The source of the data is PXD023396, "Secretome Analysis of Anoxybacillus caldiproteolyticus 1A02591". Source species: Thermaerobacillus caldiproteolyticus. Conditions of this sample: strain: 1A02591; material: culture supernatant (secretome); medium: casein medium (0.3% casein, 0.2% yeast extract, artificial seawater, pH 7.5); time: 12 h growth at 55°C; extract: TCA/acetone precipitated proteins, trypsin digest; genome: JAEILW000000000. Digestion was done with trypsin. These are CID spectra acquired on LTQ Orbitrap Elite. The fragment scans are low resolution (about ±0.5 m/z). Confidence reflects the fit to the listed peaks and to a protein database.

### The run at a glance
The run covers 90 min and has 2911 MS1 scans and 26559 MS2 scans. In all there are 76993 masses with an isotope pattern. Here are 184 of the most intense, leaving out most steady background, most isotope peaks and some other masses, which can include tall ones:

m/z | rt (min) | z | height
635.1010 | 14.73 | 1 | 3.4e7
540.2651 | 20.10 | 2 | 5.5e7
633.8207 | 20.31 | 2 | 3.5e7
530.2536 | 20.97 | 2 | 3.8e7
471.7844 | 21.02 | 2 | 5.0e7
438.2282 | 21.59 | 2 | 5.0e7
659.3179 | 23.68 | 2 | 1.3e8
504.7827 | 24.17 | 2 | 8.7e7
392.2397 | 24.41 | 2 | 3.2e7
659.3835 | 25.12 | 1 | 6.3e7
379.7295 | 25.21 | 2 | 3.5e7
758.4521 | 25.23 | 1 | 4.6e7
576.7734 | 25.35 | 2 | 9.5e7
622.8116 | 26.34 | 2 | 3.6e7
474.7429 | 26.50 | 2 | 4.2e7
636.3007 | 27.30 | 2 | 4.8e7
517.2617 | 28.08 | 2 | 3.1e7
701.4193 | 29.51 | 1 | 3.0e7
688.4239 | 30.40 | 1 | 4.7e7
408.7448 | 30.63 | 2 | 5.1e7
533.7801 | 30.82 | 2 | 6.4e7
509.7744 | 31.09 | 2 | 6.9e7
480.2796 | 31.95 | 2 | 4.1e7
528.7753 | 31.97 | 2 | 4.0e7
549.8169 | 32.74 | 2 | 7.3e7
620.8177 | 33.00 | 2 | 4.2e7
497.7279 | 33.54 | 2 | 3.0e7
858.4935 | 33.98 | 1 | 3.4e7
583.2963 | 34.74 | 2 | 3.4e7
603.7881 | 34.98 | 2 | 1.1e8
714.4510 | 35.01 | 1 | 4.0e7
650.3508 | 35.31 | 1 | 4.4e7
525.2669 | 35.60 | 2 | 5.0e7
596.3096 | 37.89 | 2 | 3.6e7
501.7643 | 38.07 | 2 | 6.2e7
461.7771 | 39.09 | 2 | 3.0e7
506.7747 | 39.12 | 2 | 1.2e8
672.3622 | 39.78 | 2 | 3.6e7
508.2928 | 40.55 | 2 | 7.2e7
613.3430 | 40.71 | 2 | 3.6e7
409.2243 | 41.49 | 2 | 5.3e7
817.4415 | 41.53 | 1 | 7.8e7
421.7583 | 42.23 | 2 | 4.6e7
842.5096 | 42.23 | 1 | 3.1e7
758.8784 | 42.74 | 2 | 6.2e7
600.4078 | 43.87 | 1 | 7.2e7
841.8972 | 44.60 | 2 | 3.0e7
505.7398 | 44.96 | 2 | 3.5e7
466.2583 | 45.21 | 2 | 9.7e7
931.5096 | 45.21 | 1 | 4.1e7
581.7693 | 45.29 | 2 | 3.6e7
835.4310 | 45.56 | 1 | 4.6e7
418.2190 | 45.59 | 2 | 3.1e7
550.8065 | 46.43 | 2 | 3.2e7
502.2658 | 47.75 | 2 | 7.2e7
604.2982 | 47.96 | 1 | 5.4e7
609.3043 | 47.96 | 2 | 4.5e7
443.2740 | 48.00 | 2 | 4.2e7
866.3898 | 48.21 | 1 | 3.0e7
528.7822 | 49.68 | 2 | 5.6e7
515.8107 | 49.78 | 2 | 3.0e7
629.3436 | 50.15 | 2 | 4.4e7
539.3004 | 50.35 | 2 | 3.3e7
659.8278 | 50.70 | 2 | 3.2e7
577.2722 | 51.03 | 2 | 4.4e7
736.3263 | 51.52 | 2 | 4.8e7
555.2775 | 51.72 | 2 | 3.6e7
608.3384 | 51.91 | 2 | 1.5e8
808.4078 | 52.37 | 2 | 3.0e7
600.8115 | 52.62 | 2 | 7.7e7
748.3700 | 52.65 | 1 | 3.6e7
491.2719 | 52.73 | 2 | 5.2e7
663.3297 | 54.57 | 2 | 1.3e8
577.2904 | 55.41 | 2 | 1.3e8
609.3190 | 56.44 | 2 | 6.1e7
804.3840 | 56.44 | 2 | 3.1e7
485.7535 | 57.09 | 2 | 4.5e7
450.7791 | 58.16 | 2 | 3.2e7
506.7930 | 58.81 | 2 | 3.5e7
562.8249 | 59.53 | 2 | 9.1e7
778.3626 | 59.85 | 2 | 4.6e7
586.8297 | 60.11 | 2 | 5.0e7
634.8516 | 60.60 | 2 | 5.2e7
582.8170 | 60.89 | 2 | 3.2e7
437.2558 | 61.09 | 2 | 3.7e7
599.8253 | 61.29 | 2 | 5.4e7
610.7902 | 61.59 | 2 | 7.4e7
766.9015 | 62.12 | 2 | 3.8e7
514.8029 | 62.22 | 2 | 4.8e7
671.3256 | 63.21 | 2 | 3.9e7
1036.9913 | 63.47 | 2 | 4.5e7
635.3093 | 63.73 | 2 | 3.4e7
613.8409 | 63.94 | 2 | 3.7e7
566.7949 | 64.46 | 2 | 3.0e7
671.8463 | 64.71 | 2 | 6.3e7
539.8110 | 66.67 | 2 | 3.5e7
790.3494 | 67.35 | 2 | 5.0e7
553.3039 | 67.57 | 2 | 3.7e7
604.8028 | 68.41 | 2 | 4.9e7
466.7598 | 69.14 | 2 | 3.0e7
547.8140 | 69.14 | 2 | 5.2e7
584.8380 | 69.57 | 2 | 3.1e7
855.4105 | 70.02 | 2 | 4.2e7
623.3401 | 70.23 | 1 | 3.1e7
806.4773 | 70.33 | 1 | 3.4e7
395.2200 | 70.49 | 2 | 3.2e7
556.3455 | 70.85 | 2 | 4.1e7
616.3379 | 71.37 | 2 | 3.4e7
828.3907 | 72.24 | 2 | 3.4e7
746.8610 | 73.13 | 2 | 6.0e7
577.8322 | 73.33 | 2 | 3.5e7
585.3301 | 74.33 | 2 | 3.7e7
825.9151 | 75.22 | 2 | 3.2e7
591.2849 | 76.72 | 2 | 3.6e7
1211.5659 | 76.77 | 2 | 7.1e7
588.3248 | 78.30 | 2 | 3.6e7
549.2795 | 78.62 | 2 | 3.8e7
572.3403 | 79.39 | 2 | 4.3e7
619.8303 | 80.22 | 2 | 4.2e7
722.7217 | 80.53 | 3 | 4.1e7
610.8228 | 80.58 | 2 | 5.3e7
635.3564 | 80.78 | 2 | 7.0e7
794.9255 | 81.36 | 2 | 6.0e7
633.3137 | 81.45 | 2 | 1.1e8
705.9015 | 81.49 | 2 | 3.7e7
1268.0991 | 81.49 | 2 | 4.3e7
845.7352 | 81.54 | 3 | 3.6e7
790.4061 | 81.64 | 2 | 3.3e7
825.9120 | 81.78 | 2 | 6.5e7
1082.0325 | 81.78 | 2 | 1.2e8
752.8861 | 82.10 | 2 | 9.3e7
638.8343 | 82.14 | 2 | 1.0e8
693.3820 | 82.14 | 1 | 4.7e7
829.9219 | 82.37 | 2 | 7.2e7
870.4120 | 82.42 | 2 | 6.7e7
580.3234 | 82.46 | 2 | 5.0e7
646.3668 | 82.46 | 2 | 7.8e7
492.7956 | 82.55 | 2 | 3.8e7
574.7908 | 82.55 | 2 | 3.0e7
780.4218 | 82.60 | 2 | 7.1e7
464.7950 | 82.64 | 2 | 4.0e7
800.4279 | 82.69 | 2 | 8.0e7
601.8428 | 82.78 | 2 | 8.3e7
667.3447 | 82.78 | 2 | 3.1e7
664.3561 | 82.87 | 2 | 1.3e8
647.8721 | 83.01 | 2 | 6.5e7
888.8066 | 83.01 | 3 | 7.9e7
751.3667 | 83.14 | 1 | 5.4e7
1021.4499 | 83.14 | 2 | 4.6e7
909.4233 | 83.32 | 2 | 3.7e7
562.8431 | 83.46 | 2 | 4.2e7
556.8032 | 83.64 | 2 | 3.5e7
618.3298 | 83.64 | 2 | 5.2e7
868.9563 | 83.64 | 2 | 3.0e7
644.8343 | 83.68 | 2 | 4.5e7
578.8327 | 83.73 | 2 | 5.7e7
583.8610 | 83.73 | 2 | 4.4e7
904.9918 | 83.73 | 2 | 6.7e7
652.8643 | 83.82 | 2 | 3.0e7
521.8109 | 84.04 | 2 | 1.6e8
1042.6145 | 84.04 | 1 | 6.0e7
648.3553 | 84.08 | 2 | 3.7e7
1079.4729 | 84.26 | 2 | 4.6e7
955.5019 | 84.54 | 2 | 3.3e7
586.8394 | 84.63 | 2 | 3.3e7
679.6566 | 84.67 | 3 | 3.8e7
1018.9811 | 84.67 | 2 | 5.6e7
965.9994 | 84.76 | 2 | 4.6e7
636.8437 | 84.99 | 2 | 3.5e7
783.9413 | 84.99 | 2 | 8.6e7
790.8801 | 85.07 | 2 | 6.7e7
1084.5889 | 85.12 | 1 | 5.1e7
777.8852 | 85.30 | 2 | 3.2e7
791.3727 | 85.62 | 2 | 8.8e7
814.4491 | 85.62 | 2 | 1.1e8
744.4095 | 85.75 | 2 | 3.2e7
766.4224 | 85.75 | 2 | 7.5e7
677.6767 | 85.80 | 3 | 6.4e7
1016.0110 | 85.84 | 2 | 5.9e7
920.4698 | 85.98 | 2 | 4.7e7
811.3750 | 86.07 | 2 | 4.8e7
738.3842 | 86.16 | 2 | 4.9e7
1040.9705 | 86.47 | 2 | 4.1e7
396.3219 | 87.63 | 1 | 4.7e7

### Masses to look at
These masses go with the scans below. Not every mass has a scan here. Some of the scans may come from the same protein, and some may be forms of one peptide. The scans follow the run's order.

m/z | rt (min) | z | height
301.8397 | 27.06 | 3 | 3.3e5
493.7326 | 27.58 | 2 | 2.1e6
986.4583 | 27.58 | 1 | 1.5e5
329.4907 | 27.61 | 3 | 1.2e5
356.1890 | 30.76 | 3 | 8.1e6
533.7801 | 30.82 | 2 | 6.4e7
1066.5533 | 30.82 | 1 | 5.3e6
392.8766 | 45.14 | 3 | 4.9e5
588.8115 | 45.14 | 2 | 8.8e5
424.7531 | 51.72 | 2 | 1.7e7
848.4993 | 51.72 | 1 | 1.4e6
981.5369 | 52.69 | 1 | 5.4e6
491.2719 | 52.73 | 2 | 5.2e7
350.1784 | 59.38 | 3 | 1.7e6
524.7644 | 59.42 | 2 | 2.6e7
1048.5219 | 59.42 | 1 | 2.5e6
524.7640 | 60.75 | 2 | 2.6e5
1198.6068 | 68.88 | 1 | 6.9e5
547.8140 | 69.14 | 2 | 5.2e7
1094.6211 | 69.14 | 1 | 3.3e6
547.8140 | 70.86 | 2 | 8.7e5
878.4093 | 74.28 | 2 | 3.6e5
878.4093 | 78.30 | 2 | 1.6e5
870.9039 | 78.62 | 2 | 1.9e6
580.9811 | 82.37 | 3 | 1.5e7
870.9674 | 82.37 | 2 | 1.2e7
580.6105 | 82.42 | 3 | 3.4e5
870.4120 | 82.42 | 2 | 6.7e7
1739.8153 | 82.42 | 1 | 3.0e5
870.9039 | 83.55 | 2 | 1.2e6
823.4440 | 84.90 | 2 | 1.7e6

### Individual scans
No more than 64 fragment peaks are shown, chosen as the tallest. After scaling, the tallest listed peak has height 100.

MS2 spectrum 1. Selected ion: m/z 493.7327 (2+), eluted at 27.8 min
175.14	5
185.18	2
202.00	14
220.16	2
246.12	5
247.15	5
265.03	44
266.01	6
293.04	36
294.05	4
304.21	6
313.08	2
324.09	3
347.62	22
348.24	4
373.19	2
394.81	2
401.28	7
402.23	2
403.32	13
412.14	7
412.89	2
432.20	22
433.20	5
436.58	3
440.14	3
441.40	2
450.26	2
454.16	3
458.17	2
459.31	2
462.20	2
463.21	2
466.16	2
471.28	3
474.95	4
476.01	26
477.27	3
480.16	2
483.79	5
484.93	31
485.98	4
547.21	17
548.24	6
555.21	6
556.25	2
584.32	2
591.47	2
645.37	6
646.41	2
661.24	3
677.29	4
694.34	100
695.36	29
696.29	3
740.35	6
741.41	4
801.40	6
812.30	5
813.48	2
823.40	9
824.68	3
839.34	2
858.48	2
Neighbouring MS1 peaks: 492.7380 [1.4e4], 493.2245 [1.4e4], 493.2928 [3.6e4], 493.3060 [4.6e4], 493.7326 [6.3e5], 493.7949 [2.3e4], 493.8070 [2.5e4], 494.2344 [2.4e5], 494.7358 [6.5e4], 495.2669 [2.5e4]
Rank 1: YEFDKER
Estimated confidence: 0.99
What each peak is: 175.14: y1+, 265.03: a2+, 293.04: b2+, 304.21: y2+, 347.62: y5++, 403.32: y6-H2O++, 412.14: a3+, 432.20: y3+, 433.20: y3+ 13C, 440.14: b3+, 484.93: parent-H2O++, 547.21: y4+, 548.24: y4+ 13C, 555.21: b4+, 556.25: b4+ 13C, 677.29: y5-NH3+, 694.34: y5+, 695.36: y5+ 13C, 812.30: b6+, 813.48: b6+ 13C, 823.40: y6+

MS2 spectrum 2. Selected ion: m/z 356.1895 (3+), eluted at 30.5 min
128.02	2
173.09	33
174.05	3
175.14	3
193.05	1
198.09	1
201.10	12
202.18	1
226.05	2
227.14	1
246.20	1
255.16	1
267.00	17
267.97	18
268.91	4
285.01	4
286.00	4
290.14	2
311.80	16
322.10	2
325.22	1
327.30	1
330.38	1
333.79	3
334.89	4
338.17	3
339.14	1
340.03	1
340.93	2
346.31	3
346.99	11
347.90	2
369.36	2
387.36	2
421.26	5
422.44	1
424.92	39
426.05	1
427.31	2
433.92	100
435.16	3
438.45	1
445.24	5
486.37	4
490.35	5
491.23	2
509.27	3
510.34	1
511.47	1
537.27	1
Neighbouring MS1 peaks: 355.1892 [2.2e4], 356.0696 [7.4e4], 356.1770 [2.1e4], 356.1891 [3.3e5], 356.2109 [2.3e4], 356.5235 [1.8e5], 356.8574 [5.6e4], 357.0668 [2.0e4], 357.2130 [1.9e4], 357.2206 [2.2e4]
Rank 1: SIEDLPQHK
Estimated confidence: 0.98
What each peak is: 173.09: a2+, 201.10: b2+, 267.00: y2-NH3+, 311.80: y5++, 369.36: y6++, 424.92: y7-H2O++, 433.92: y7++, 445.24: b4+, 490.35: y8++, 509.27: y4+, 510.34: y4+ 13C

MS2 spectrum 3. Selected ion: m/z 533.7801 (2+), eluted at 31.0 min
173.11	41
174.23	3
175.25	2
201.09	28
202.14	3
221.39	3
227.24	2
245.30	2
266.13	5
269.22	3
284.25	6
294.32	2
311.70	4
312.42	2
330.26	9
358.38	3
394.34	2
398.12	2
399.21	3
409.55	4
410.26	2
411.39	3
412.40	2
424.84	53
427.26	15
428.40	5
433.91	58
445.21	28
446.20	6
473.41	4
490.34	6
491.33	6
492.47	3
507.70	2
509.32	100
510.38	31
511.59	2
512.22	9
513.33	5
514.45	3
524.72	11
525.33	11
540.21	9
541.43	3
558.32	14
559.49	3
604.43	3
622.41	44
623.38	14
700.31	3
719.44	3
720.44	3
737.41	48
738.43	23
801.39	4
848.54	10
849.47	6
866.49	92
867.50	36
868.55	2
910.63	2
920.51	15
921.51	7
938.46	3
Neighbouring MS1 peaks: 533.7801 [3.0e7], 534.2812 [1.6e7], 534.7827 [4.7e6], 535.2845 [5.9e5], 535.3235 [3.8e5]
Same neutral mass as scan 2, in a different charge state and at about the same time. Recurring here: that scan's b2+, b4+, y4+, y5++, y7++ and y8++.
Rank 1: SIEDLPQHK
Estimated confidence: 0.99
What each peak is: 173.11: a2+, 201.09: b2+, 266.13: y2-H2O+, 284.25: y2+, 311.70: y5++, 330.26: b3+, 394.34: y3-H2O+, 427.26: b4-H2O+, 428.40: b4-H2O+ 13C, 433.91: y7++, 445.21: b4+, 446.20: b4+ 13C, 490.34: y8++, 491.33: y4-H2O+, 509.32: y4+, 510.38: y4+ 13C, 524.72: parent-H2O++, 540.21: b5-H2O+, 558.32: b5+, 559.49: b5+ 13C, 604.43: y5-H2O+, 622.41: y5+, 623.38: y5+ 13C, 719.44: y6-H2O+, 720.44: y6-NH3+, 737.41: y6+, 738.43: y6+ 13C, 848.54: y7-H2O+, 866.49: y7+, 867.50: y7+ 13C, 920.51: b8+, 921.51: b8+ 13C

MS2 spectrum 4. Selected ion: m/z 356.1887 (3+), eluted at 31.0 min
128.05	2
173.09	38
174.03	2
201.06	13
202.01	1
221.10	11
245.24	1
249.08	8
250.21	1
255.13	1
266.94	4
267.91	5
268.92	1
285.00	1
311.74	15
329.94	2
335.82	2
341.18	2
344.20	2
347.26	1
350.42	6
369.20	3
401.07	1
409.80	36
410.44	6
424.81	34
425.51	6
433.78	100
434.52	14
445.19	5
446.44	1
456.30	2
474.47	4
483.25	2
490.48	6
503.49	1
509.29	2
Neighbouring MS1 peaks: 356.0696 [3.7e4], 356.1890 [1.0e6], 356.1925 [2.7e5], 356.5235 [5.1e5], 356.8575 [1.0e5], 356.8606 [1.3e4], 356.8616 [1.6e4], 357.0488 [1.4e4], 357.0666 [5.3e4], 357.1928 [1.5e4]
The same neutral mass as scan 3, at another charge and at about the same time. The peaks in common include that scan's b2+, b3+, b4+, y4+, y5++, y7++ and y8++.
Rank 1: SIEDLPQHK
Estimated confidence: 0.99
What each peak is: 173.09: a2+, 201.06: b2+, 311.74: y5++, 329.94: b3+, 369.20: y6++, 424.81: y7-H2O++, 433.78: y7++, 445.19: b4+, 490.48: y8++, 509.29: y4+

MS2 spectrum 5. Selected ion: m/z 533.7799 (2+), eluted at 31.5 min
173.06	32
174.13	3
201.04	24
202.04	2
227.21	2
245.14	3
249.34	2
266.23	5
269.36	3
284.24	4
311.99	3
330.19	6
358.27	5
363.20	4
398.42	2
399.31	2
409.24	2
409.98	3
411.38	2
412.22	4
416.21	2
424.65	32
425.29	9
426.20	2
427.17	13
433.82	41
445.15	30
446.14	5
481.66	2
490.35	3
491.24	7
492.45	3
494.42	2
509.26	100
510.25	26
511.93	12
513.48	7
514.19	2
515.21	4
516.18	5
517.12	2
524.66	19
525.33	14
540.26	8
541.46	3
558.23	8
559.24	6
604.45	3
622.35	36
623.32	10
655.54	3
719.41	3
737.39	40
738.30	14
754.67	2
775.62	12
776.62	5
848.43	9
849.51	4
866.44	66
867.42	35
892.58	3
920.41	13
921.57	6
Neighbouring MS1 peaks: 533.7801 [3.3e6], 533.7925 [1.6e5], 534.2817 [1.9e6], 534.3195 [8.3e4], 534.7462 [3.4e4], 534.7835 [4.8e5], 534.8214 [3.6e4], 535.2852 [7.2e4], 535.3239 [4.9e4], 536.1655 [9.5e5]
Same precursor as scan 3. Recurring here: that scan's b8+, y2+, y4+, y5+, y6+, y7+, y7++ and y8++.
Rank 1: SIEDLPQHK
Estimated confidence: 0.99
What each peak is: 173.06: a2+, 201.04: b2+, 266.23: y2-H2O+, 284.24: y2+, 330.19: b3+, 412.22: y3+, 424.65: y7-H2O++, 427.17: b4-H2O+, 433.82: y7++, 445.15: b4+, 446.14: b4+ 13C, 490.35: y8++, 491.24: y4-H2O+, 509.26: y4+, 510.25: y4+ 13C, 524.66: parent-H2O++, 540.26: b5-H2O+, 541.46: b5-H2O+ 13C, 558.23: b5+, 622.35: y5+, 623.32: y5+ 13C, 719.41: y6-H2O+, 737.39: y6+, 738.30: y6+ 13C, 848.43: y7-H2O+, 849.51: y7-H2O+ 13C, 866.44: y7+, 867.42: y7+ 13C, 920.41: b8+, 921.57: b8+ 13C

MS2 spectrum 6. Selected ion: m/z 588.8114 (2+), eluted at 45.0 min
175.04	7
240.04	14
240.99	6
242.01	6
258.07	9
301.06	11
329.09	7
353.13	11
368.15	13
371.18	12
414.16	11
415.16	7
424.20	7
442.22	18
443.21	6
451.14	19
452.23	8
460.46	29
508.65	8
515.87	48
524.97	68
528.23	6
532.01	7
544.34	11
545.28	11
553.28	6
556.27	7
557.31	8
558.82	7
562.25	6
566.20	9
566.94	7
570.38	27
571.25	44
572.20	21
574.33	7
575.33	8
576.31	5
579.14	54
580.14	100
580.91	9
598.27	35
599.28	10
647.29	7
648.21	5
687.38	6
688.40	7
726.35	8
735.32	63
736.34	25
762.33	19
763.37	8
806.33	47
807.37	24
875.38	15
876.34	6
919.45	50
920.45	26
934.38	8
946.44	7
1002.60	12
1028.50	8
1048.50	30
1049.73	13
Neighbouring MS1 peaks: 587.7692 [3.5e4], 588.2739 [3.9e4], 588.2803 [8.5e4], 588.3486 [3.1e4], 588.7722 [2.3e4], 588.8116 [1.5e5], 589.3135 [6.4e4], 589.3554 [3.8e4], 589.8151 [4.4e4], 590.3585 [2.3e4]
Rank 1: KEIAHFFER
Estimated confidence: 0.99
What each peak is: 175.04: y1+, 240.04: b2-H2O+, 258.07: b2+, 353.13: b3-H2O+, 368.15: y5++, 371.18: b3+, 424.20: b4-H2O+, 442.22: b4+, 443.21: b4+ 13C, 451.14: y3+, 460.46: y7++, 515.87: y8-H2O++, 524.97: y8++, 562.25: b5-NH3+, 580.14: parent-H2O++, 598.27: y4+, 599.28: y4+ 13C, 726.35: b6+, 735.32: y5+, 736.34: y5+ 13C, 806.33: y6+, 807.37: y6+ 13C, 919.45: y7+, 920.45: y7+ 13C, 1002.60: b8+, 1048.50: y8+

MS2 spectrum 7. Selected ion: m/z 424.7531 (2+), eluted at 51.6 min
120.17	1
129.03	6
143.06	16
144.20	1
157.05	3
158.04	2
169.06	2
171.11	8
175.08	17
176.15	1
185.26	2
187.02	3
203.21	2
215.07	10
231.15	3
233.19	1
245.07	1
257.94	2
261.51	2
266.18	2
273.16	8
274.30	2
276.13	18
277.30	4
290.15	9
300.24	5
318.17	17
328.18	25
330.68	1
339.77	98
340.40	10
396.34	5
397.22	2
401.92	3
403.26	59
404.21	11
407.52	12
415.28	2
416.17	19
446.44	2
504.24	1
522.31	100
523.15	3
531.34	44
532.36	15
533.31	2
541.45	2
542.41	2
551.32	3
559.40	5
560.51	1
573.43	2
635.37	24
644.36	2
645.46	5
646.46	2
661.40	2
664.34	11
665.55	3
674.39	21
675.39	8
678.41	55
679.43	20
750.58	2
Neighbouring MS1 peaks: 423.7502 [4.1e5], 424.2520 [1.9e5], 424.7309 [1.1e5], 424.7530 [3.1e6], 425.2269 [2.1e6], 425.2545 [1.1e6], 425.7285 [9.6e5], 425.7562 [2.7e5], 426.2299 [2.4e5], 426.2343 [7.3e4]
Rank 1: GIFKLDR
Estimated confidence: 0.99
What each peak is: 143.06: a2+, 157.05: y1-H2O+, 171.11: b2+, 175.08: y1+, 266.18: y4++, 273.16: y2-NH3+, 290.15: y2+ or a3+, 300.24: b3-H2O+, 318.17: b3+, 339.77: y5++, 396.34: y6++, 403.26: y3+, 404.21: y3+ 13C, 531.34: y4+, 532.36: y4+ 13C, 541.45: b5-H2O+, 559.40: b5+, 560.51: b5+ 13C, 661.40: y5-NH3+, 674.39: b6+, 675.39: b6+ 13C, 678.41: y5+, 679.43: y5+ 13C

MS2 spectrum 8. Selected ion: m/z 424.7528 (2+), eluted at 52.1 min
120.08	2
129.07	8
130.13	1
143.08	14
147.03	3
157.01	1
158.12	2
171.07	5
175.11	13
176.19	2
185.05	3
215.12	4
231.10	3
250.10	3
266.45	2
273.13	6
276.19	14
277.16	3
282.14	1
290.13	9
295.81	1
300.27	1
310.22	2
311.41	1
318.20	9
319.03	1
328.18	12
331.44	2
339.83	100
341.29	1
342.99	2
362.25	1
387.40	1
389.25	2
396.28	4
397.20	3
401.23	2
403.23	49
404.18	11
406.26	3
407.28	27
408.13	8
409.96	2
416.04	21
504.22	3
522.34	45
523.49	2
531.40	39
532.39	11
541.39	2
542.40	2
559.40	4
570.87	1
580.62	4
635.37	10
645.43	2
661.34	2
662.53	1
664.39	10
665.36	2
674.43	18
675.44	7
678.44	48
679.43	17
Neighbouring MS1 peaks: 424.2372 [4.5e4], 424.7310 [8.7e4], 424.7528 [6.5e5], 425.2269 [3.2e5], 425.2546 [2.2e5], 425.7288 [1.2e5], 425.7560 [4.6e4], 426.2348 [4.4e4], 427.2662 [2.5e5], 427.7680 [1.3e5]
The same precursor as scan 7. The peaks in common include scan 7's b5+, b6+, y1+, y3+, y4+, y5+, y5++ and y6++.
Rank 1: GIFKLDR
Estimated confidence: 0.99
What each peak is: 143.08: a2+, 171.07: b2+, 175.11: y1+, 273.13: y2-NH3+, 290.13: y2+, 318.20: b3+, 339.83: y5++, 396.28: y6++, 403.23: y3+, 404.18: y3+ 13C, 416.04: parent-H2O++, 531.40: y4+, 532.39: y4+ 13C, 559.40: b5+, 661.34: y5-NH3+, 674.43: b6+, 675.44: b6+ 13C, 678.44: y5+, 679.43: y5+ 13C

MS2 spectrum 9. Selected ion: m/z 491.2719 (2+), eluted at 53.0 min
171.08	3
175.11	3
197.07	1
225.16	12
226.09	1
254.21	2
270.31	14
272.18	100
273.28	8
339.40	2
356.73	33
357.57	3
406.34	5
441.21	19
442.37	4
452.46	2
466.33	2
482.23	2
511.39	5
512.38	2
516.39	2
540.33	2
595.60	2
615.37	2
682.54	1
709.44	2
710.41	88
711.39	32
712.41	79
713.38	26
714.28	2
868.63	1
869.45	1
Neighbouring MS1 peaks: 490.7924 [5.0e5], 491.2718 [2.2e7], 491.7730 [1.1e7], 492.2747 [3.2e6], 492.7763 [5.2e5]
Rank 1: IGVPVEDPR
Estimated confidence: 0.99
What each peak is: 171.08: b2+, 175.11: y1+, 254.21: y2-H2O+, 270.31: b3+, 272.18: y2+, 356.73: y6++, 406.34: y7++, 466.33: b5+, 516.39: y4+, 710.41: b7+, 711.39: b7+ 13C, 712.41: y6+, 713.38: y6+ 13C

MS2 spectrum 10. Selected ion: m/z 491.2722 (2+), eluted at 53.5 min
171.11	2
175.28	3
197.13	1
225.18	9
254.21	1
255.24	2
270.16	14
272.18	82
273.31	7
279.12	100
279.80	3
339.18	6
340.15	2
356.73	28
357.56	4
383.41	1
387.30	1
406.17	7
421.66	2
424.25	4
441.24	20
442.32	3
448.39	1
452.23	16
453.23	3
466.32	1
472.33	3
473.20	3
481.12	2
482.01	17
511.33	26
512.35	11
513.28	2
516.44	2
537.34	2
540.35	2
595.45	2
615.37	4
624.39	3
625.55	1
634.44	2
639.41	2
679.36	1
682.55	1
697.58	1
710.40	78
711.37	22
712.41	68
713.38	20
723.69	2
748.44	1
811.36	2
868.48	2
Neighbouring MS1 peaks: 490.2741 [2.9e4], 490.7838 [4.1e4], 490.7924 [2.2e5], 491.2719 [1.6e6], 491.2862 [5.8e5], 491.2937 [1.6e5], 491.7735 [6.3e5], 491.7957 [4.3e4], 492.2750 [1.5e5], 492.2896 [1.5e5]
The same precursor as scan 9. The peaks in common include scan 9's b2+, b3+, b7+, y1+, y2+, y6+, y6++ and y7++.
Rank 1: IGVPVEDPR
Estimated confidence: 0.99
What each peak is: 171.11: b2+, 175.28: y1+, 270.16: b3+, 272.18: y2+, 339.18: a4+, 356.73: y6++, 406.17: y7++, 482.01: parent-H2O++, 615.37: y5+, 710.40: b7+, 711.37: b7+ 13C, 712.41: y6+, 713.38: y6+ 13C

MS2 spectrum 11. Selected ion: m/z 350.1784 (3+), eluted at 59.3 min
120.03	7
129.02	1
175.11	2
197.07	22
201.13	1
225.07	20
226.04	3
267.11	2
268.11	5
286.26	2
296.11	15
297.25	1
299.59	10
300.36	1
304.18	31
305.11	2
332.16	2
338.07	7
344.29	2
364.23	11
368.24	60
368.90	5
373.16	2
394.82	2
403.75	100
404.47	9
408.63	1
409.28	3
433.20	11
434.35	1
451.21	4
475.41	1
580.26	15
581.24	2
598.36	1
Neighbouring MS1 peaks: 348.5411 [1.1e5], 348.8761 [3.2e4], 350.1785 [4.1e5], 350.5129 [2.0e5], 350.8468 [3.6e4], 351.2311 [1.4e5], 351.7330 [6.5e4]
Rank 1: EIAHFFER
Estimated confidence: 0.99
What each peak is: 120.03: imm. F, 225.07: b2-H2O+, 296.11: b3-H2O+, 299.59: y4++ or b5++, 304.18: y2+, 344.29: parent-H2O+++, 364.23: b6-H2O++, 368.24: y5++, 394.82: y6-H2O++, 403.75: y6++, 433.20: y3-H2O+ or b4-H2O+, 580.26: b5-H2O+ or y4-H2O+

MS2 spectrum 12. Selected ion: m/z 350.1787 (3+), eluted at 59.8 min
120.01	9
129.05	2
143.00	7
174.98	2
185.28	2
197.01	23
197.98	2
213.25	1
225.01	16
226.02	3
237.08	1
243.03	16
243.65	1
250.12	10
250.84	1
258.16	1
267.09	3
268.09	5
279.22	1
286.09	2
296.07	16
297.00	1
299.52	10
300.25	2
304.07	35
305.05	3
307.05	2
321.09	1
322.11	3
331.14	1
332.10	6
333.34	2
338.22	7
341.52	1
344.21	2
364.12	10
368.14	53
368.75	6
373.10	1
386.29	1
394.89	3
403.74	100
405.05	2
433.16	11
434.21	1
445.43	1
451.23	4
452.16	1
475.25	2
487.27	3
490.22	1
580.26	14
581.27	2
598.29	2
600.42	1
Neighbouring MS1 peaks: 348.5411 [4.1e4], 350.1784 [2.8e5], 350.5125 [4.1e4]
The same precursor as scan 11. The peaks in common include scan 11's y2+, y5++ and y6++.
Rank 1: EIAHFFER
Estimated confidence: 0.99
What each peak is: 120.01: imm. F, 225.01: b2-H2O+, 243.03: b2+, 296.07: b3-H2O+, 299.52: y4++ or b5++, 304.07: y2+, 344.21: parent-H2O+++, 364.12: b6-H2O++, 368.14: y5++, 403.74: y6++, 433.16: y3-H2O+ or b4-H2O+, 580.26: b5-H2O+ or y4-H2O+

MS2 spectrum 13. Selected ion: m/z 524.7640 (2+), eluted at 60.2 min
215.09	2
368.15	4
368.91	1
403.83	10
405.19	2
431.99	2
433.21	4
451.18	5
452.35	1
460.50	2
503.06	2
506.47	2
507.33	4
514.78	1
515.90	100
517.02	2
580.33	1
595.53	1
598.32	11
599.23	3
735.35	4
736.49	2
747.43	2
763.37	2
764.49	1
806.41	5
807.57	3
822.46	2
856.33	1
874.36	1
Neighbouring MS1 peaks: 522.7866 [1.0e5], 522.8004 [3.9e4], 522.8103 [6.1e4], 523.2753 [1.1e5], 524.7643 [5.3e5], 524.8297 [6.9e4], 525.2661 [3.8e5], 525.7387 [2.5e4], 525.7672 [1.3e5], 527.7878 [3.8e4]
Compared with scan 6, the neutral mass is about 128.09 Da lighter. Shared peaks include that scan's y5+, y5++, y6+ and y7++.
Rank 1: EIAHFFER
Estimated confidence: 0.99
What each peak is: 368.15: y5++, 403.83: y6++, 460.50: y7++, 515.90: parent-H2O++, 598.32: y4+ or b5+, 735.35: y5+, 736.49: y5+ 13C, 806.41: y6+, 807.57: y6+ 13C

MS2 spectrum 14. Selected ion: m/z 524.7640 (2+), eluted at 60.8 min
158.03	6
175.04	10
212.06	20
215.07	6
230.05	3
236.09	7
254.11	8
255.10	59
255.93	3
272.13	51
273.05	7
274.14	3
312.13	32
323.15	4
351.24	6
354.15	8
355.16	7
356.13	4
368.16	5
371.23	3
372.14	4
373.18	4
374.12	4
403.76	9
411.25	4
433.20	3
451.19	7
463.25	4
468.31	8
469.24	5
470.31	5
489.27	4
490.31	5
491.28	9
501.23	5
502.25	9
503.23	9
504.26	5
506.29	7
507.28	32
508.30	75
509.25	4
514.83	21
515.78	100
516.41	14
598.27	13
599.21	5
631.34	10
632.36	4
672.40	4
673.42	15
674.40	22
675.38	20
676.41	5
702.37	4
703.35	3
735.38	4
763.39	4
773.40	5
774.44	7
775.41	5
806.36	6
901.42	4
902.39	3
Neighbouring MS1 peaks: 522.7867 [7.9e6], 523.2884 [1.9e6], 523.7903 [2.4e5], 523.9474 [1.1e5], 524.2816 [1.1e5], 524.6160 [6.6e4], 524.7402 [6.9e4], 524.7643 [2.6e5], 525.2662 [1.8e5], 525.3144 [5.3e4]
The same precursor as scan 13. Shared peaks include that scan's y5+, y6+ and y6++.
Rank 1: EIAHFFER
Estimated confidence: 0.95
What each peak is: 158.03: y1-NH3+, 175.04: y1+, 215.07: a2+, 403.76: y6++, 515.78: parent-H2O++, 598.27: y4+ or b5+, 735.38: y5+, 806.36: y6+, 901.42: y7-H2O+

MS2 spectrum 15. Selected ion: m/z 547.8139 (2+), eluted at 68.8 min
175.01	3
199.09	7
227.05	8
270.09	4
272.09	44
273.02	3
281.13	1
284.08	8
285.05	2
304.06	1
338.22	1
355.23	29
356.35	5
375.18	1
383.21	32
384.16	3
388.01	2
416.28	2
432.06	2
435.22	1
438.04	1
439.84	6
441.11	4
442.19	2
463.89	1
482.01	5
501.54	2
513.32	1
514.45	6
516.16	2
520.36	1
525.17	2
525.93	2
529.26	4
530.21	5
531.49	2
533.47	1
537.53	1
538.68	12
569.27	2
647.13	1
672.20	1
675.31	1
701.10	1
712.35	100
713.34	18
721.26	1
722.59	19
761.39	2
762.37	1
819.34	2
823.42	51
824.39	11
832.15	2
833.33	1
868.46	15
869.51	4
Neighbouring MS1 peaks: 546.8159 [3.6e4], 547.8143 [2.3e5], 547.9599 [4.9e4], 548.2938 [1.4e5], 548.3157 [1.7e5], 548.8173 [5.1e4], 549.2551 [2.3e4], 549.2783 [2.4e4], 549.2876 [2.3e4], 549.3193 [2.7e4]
Against scan 10, this peptide measures about 113.08 Da heavier. Recurring here: that scan's y1+, y2+ and y6+. Shifted by that mass: that scan's b2+ to 284.08 (b3+ here), b3+ to 383.21 (b4+ here), b7+ to 823.42 (b8+ here).
Rank 1: LIGVPVEDPR
Estimated confidence: 0.98
What each peak is: 175.01: y1+, 199.09: a2+, 227.05: b2+, 272.09: y2+, 284.08: b3+, 355.23: a4+, 383.21: b4+, 384.16: b4+ 13C, 516.16: y4+, 538.68: parent-H2O++, 712.35: y6+, 713.34: y6+ 13C, 823.42: b8+, 824.39: b8+ 13C, 868.46: y8+, 869.51: y8+ 13C

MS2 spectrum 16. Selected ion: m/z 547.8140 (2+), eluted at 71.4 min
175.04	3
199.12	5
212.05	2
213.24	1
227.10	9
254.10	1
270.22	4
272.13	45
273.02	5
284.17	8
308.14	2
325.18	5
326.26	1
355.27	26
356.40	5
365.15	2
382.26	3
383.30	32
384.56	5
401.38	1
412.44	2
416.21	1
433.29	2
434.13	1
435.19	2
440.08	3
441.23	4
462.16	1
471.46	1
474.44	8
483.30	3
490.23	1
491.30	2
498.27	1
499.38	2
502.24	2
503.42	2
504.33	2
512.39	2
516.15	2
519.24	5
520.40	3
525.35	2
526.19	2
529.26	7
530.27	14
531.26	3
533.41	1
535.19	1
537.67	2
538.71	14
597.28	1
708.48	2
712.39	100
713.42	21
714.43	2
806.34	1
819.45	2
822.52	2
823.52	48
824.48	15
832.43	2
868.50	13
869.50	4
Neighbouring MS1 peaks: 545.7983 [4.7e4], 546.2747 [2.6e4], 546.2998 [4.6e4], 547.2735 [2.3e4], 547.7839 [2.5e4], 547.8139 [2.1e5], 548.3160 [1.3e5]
Same precursor as scan 15, but 3 min later. Shared peaks include scan 15's b3+, b4+, b8+, y1+, y2+, y4+, y6+ and y8+.
Rank 1: LIGVPVEDPR
Estimated confidence: 0.99
What each peak is: 175.04: y1+, 199.12: a2+, 227.10: b2+, 272.13: y2+, 284.17: b3+, 308.14: y5++, 355.27: a4+, 383.30: b4+, 516.15: y4+, 538.71: parent-H2O++, 712.39: y6+, 713.42: y6+ 13C, 823.52: b8+, 824.48: b8+ 13C, 868.50: y8+, 869.50: y8+ 13C

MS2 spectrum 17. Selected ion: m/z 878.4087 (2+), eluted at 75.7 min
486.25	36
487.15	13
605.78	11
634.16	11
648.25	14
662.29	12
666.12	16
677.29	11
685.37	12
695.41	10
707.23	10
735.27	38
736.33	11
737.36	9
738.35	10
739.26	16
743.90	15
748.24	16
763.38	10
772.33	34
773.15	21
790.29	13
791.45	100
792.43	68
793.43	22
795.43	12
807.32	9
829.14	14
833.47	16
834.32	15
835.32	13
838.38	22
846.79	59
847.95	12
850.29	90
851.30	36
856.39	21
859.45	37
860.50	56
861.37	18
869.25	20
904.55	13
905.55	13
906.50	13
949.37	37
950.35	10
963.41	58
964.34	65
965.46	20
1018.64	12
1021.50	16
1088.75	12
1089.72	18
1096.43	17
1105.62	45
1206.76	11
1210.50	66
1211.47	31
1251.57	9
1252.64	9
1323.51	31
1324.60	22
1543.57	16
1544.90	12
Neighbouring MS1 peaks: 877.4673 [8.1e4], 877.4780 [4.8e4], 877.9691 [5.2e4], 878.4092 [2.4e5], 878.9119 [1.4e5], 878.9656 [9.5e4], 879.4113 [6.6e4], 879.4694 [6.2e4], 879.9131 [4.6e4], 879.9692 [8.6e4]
Rank 1: VIGYLNM(+15.99)VDSGEEDAK
Estimated confidence: 0.99
What each peak is: 605.78: y11++, 648.25: y6+, 662.29: y12++, 735.27: y7+, 736.33: y7+ 13C, 743.90: y13++, 772.33: y14++, 790.29: b7-NH3+, 807.32: b7+, 850.29: y8+, 851.30: y8+ 13C, 869.25: parent-H2O++, 906.50: b8+, 949.37: y9+, 950.35: y9+ 13C, 1021.50: b9+, 1096.43: y10+, 1210.50: y11+, 1211.47: y11+ 13C, 1323.51: y12+, 1324.60: y12+ 13C, 1543.57: y14+

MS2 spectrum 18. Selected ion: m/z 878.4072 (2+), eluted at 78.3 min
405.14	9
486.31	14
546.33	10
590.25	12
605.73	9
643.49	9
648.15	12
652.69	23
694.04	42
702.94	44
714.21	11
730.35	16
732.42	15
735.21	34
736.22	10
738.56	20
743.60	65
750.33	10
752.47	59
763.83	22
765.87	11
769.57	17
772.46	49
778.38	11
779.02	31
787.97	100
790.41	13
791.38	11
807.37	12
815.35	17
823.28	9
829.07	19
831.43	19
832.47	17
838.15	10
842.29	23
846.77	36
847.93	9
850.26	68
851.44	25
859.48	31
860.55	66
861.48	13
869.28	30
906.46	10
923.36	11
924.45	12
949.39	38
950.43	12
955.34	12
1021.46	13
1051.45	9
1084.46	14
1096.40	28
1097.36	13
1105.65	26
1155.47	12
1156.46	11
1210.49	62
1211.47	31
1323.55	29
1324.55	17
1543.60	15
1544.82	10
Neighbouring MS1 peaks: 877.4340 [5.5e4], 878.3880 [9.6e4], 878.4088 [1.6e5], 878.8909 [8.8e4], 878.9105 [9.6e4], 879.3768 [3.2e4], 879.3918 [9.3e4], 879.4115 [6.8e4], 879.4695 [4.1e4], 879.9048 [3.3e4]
Same precursor as scan 17, but 3 min later. The peaks in common include scan 17's y9+, y10+, y11+, y11++, y12+, y13++, y14+ and y14++.
Rank 1: VIGYLNM(+15.99)VDSGEEDAK
Estimated confidence: 0.99
What each peak is: 405.14: a4+, 546.33: b5+, 605.73: y11++, 648.15: y6+, 735.21: y7+, 736.22: y7+ 13C, 743.60: y13++, 772.46: y14++, 790.41: b7-NH3+, 807.37: b7+, 829.07: y15++, 850.26: y8+, 851.44: y8+ 13C, 869.28: parent-H2O++, 906.46: b8+, 949.39: y9+, 950.43: y9+ 13C, 1021.46: b9+, 1096.40: y10+, 1097.36: y10+ 13C, 1210.49: y11+, 1211.47: y11+ 13C, 1323.55: y12+, 1324.55: y12+ 13C, 1543.60: y14+

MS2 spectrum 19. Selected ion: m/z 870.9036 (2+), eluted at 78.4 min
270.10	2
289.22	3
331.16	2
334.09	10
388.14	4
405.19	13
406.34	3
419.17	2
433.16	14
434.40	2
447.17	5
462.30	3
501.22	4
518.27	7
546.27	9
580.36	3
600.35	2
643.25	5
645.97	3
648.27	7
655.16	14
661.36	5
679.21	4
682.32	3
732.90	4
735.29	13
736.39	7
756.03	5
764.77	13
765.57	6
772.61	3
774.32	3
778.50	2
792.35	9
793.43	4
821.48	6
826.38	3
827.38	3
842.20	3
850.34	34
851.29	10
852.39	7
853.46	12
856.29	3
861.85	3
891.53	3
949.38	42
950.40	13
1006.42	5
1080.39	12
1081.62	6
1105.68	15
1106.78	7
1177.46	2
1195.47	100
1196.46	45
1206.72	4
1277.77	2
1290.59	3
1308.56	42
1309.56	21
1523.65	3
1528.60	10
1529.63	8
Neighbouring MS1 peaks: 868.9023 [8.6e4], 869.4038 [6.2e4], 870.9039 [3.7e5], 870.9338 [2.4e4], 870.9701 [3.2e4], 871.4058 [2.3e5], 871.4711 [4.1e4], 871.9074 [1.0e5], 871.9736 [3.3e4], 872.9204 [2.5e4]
Relative to scan 18, the neutral mass is about 15.01 Da lighter. Recurring here: scan 18's b5+, y6+, y7+, y8+ and y9+. Moved by the same mass: scan 18's b7+ to 792.35, b8+ to 891.53, b9+ to 1006.42, y11+ to 1195.47, y12+ to 1308.56.
Rank 1: VIGYLN(+0.98)MVDSGEEDAK
Estimated confidence: 0.99
What each peak is: 270.10: b3+, 405.19: a4+, 433.16: b4+, 462.30: y4+, 518.27: a5+, 546.27: b5+, 643.25: b6-H2O+, 648.27: y6+, 655.16: y12++, 661.36: b6+, 735.29: y7+, 764.77: y14++, 774.32: b7-H2O+, 792.35: b7+, 793.43: b7+ 13C, 821.48: y15++, 850.34: y8+, 851.29: y8+ 13C, 861.85: parent-H2O++, 891.53: b8+, 949.38: y9+, 950.40: y9+ 13C, 1006.42: b9+, 1080.39: y10+, 1177.46: y11-H2O+, 1195.47: y11+, 1196.46: y11+ 13C, 1290.59: y12-H2O+, 1308.56: y12+, 1309.56: y12+ 13C, 1523.65: b14+, 1528.60: y14+, 1529.63: y14+ 13C

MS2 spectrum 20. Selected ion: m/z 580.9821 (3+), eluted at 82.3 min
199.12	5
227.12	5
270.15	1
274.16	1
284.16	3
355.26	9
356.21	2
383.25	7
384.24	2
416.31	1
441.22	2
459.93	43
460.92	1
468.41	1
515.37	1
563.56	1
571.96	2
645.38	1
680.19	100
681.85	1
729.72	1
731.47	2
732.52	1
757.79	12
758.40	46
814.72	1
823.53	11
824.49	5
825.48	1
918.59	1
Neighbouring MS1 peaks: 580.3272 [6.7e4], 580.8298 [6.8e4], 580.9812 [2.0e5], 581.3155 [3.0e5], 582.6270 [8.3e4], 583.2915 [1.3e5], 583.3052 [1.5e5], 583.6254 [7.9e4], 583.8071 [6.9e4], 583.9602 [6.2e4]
Against scan 16, this peptide measures about 646.31 Da heavier. Shared peaks include that scan's b2+, b3+, b4+ and b8+.
Rank 1: LIGVPVEDPRFDEVR
Estimated confidence: 0.90
What each peak is: 199.12: a2+, 227.12: b2+, 284.16: b3+, 383.25: b4+, 384.24: b4+ 13C, 459.93: y7++, 680.19: y11++, 757.79: y13++, 823.53: b8+, 824.49: b8+ 13C

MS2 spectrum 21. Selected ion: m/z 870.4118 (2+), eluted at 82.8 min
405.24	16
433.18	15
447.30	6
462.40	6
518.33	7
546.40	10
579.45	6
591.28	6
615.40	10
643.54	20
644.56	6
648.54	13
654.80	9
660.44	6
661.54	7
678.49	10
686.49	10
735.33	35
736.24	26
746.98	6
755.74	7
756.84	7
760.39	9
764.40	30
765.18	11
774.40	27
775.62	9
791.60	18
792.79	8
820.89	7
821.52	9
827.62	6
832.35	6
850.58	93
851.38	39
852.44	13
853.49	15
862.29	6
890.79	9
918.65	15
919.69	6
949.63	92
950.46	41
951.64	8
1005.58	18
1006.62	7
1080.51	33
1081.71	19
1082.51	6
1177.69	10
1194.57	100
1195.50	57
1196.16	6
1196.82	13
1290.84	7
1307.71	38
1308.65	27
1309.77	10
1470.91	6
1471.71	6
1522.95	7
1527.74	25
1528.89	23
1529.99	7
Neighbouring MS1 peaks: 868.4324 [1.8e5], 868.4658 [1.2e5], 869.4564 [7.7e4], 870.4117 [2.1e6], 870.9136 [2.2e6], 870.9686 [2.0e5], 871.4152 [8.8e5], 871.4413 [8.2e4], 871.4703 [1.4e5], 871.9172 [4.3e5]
Against scan 19, the neutral mass is about 0.98 Da lighter. The peaks in common include that scan's b5+, y4+, y6+, y7+, y8+, y9+, y10+ and y14++.
Rank 1: VIGYLNMVDSGEEDAK
Estimated confidence: 0.99
What each peak is: 405.24: a4+, 433.18: b4+, 462.40: y4+, 518.33: a5+, 546.40: b5+, 591.28: y5+, 643.54: b6-NH3+, 644.56: b6-NH3+ 13C, 648.54: y6+, 660.44: b6+, 735.33: y7+, 764.40: y14++, 774.40: b7-NH3+, 791.60: b7+, 792.79: b7+ 13C, 820.89: y15++, 832.35: y8-H2O+, 850.58: y8+, 890.79: b8+, 949.63: y9+, 950.46: y9+ 13C, 1005.58: b9+, 1006.62: b9+ 13C, 1080.51: y10+, 1081.71: y10+ 13C, 1194.57: y11+, 1195.50: y11+ 13C, 1307.71: y12+, 1308.65: y12+ 13C, 1470.91: y13+, 1471.71: y13+ 13C, 1522.95: b14+, 1527.74: y14+, 1528.89: y14+ 13C

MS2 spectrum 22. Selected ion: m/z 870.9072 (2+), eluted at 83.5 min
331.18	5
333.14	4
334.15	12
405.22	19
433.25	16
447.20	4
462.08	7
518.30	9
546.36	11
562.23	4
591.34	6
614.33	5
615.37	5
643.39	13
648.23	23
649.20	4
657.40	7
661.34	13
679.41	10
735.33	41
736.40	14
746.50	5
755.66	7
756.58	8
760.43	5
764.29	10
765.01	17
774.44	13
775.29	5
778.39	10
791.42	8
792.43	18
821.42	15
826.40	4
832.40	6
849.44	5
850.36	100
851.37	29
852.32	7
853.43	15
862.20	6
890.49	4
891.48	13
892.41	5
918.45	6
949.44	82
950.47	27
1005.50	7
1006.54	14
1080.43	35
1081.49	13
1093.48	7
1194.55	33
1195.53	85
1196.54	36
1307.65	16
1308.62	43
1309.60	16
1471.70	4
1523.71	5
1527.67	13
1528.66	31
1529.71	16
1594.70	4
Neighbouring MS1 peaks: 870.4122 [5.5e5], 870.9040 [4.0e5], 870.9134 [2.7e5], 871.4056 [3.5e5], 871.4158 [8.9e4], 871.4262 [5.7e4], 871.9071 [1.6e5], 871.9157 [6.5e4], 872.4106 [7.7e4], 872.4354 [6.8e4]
The same precursor as scan 19, but 5 min later. The peaks in common include scan 19's y8+, y9+, y10+, y11+, y12+, y14+, y14++ and y15++.
Rank 1: VIGYLN(+0.98)MVDSGEEDAK
Estimated confidence: 0.99
What each peak is: 333.14: y3+, 405.22: a4+, 433.25: b4+, 518.30: a5+, 546.36: b5+, 591.34: y5+, 643.39: b6-H2O+, 648.23: y6+, 649.20: y6+ 13C, 661.34: b6+, 735.33: y7+, 736.40: y7+ 13C, 765.01: y14++, 774.44: b7-H2O+, 792.43: b7+, 821.42: y15++, 832.40: y8-H2O+, 850.36: y8+, 851.37: y8+ 13C, 891.48: b8+, 892.41: b8+ 13C, 949.44: y9+, 950.47: y9+ 13C, 1006.54: b9+, 1080.43: y10+, 1081.49: y10+ 13C, 1093.48: b10+, 1195.53: y11+, 1196.54: y11+ 13C, 1308.62: y12+, 1309.60: y12+ 13C, 1471.70: y13+, 1523.71: b14+, 1528.66: y14+, 1529.71: y14+ 13C, 1594.70: b15+

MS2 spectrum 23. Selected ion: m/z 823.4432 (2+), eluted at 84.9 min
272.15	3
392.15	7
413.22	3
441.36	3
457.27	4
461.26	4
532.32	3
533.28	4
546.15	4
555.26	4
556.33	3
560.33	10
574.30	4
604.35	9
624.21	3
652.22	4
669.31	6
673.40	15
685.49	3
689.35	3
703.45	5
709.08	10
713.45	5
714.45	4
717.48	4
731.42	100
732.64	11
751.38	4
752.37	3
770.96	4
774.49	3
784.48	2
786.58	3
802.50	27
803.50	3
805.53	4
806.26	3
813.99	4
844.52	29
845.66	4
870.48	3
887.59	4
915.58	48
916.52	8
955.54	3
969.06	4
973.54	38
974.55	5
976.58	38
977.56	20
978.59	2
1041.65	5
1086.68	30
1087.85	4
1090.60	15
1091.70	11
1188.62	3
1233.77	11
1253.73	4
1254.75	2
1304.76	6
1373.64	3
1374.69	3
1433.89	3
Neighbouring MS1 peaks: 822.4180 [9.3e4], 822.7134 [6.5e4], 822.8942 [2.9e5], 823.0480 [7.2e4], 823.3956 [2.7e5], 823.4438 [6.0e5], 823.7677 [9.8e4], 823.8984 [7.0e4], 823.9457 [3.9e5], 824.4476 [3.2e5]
Rank 1: IVEAFIEIPTGSQNK
Estimated confidence: 0.99
What each peak is: 413.22: b4+, 532.32: a5+, 533.28: y5+, 560.33: b5+, 673.40: b6+, 713.45: y7-H2O+, 717.48: y13++, 731.42: y7+, 774.49: a7+, 784.48: b7-H2O+, 802.50: b7+, 803.50: b7+ 13C, 844.52: y8+, 845.66: y8+ 13C, 887.59: a8+, 915.58: b8+, 916.52: b8+ 13C, 955.54: y9-H2O+, 973.54: y9+, 974.55: y9+ 13C, 1086.68: y10+, 1087.85: y10+ 13C, 1233.77: y11+, 1304.76: y12+, 1433.89: y13+

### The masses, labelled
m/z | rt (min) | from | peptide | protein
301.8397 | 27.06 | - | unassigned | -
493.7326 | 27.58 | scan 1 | YEFDKER | ppa
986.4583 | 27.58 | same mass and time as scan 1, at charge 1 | YEFDKER | ppa
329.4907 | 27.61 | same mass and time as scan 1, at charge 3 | YEFDKER | ppa
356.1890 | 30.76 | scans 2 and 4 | SIEDLPQHK | ppa
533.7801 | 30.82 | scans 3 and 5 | SIEDLPQHK | ppa
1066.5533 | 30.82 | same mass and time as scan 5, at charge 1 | SIEDLPQHK | ppa
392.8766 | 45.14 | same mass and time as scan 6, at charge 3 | KEIAHFFER | ppa
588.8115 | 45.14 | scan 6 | KEIAHFFER | ppa
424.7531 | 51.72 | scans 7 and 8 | GIFKLDR | ppa
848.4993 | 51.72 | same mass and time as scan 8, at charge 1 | GIFKLDR | ppa
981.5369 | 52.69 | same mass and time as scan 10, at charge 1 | IGVPVEDPR | ppa
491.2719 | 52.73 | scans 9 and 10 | IGVPVEDPR | ppa
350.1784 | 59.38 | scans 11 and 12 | EIAHFFER | ppa
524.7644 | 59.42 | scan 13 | EIAHFFER | ppa
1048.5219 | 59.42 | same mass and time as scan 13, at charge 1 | EIAHFFER | ppa
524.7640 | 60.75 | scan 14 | EIAHFFER | ppa
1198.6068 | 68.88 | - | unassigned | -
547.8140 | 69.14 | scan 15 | LIGVPVEDPR | ppa
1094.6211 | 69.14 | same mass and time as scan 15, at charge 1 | LIGVPVEDPR | ppa
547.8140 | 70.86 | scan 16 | LIGVPVEDPR | ppa
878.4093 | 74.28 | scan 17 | VIGYLNM(+15.99)VDSGEEDAK | ppa
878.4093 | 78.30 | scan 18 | VIGYLNM(+15.99)VDSGEEDAK | ppa
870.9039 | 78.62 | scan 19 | VIGYLN(+0.98)MVDSGEEDAK | ppa
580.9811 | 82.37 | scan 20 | LIGVPVEDPRFDEVR | ppa
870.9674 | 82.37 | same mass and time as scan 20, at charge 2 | LIGVPVEDPRFDEVR | ppa
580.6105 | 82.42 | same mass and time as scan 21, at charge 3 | VIGYLNMVDSGEEDAK | ppa
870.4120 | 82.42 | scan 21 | VIGYLNMVDSGEEDAK | ppa
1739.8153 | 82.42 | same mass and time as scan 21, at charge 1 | VIGYLNMVDSGEEDAK | ppa
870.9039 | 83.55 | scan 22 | VIGYLN(+0.98)MVDSGEEDAK | ppa
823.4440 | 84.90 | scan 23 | IVEAFIEIPTGSQNK | ppa

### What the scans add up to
- Scans 1, 2, 3, 4, 5, 6, 7, 8, 9, 10, 11, 12, 13, 14, 15, 16, 17, 18, 19, 20, 21, 22 and 23: 10 peptides of Inorganic pyrophosphatase (ppa, A0A7V9Z377, Thermaerobacillus caldiproteolyticus). These scans cover residues 7-35, 81-120 and 122-130 of its 167 residues.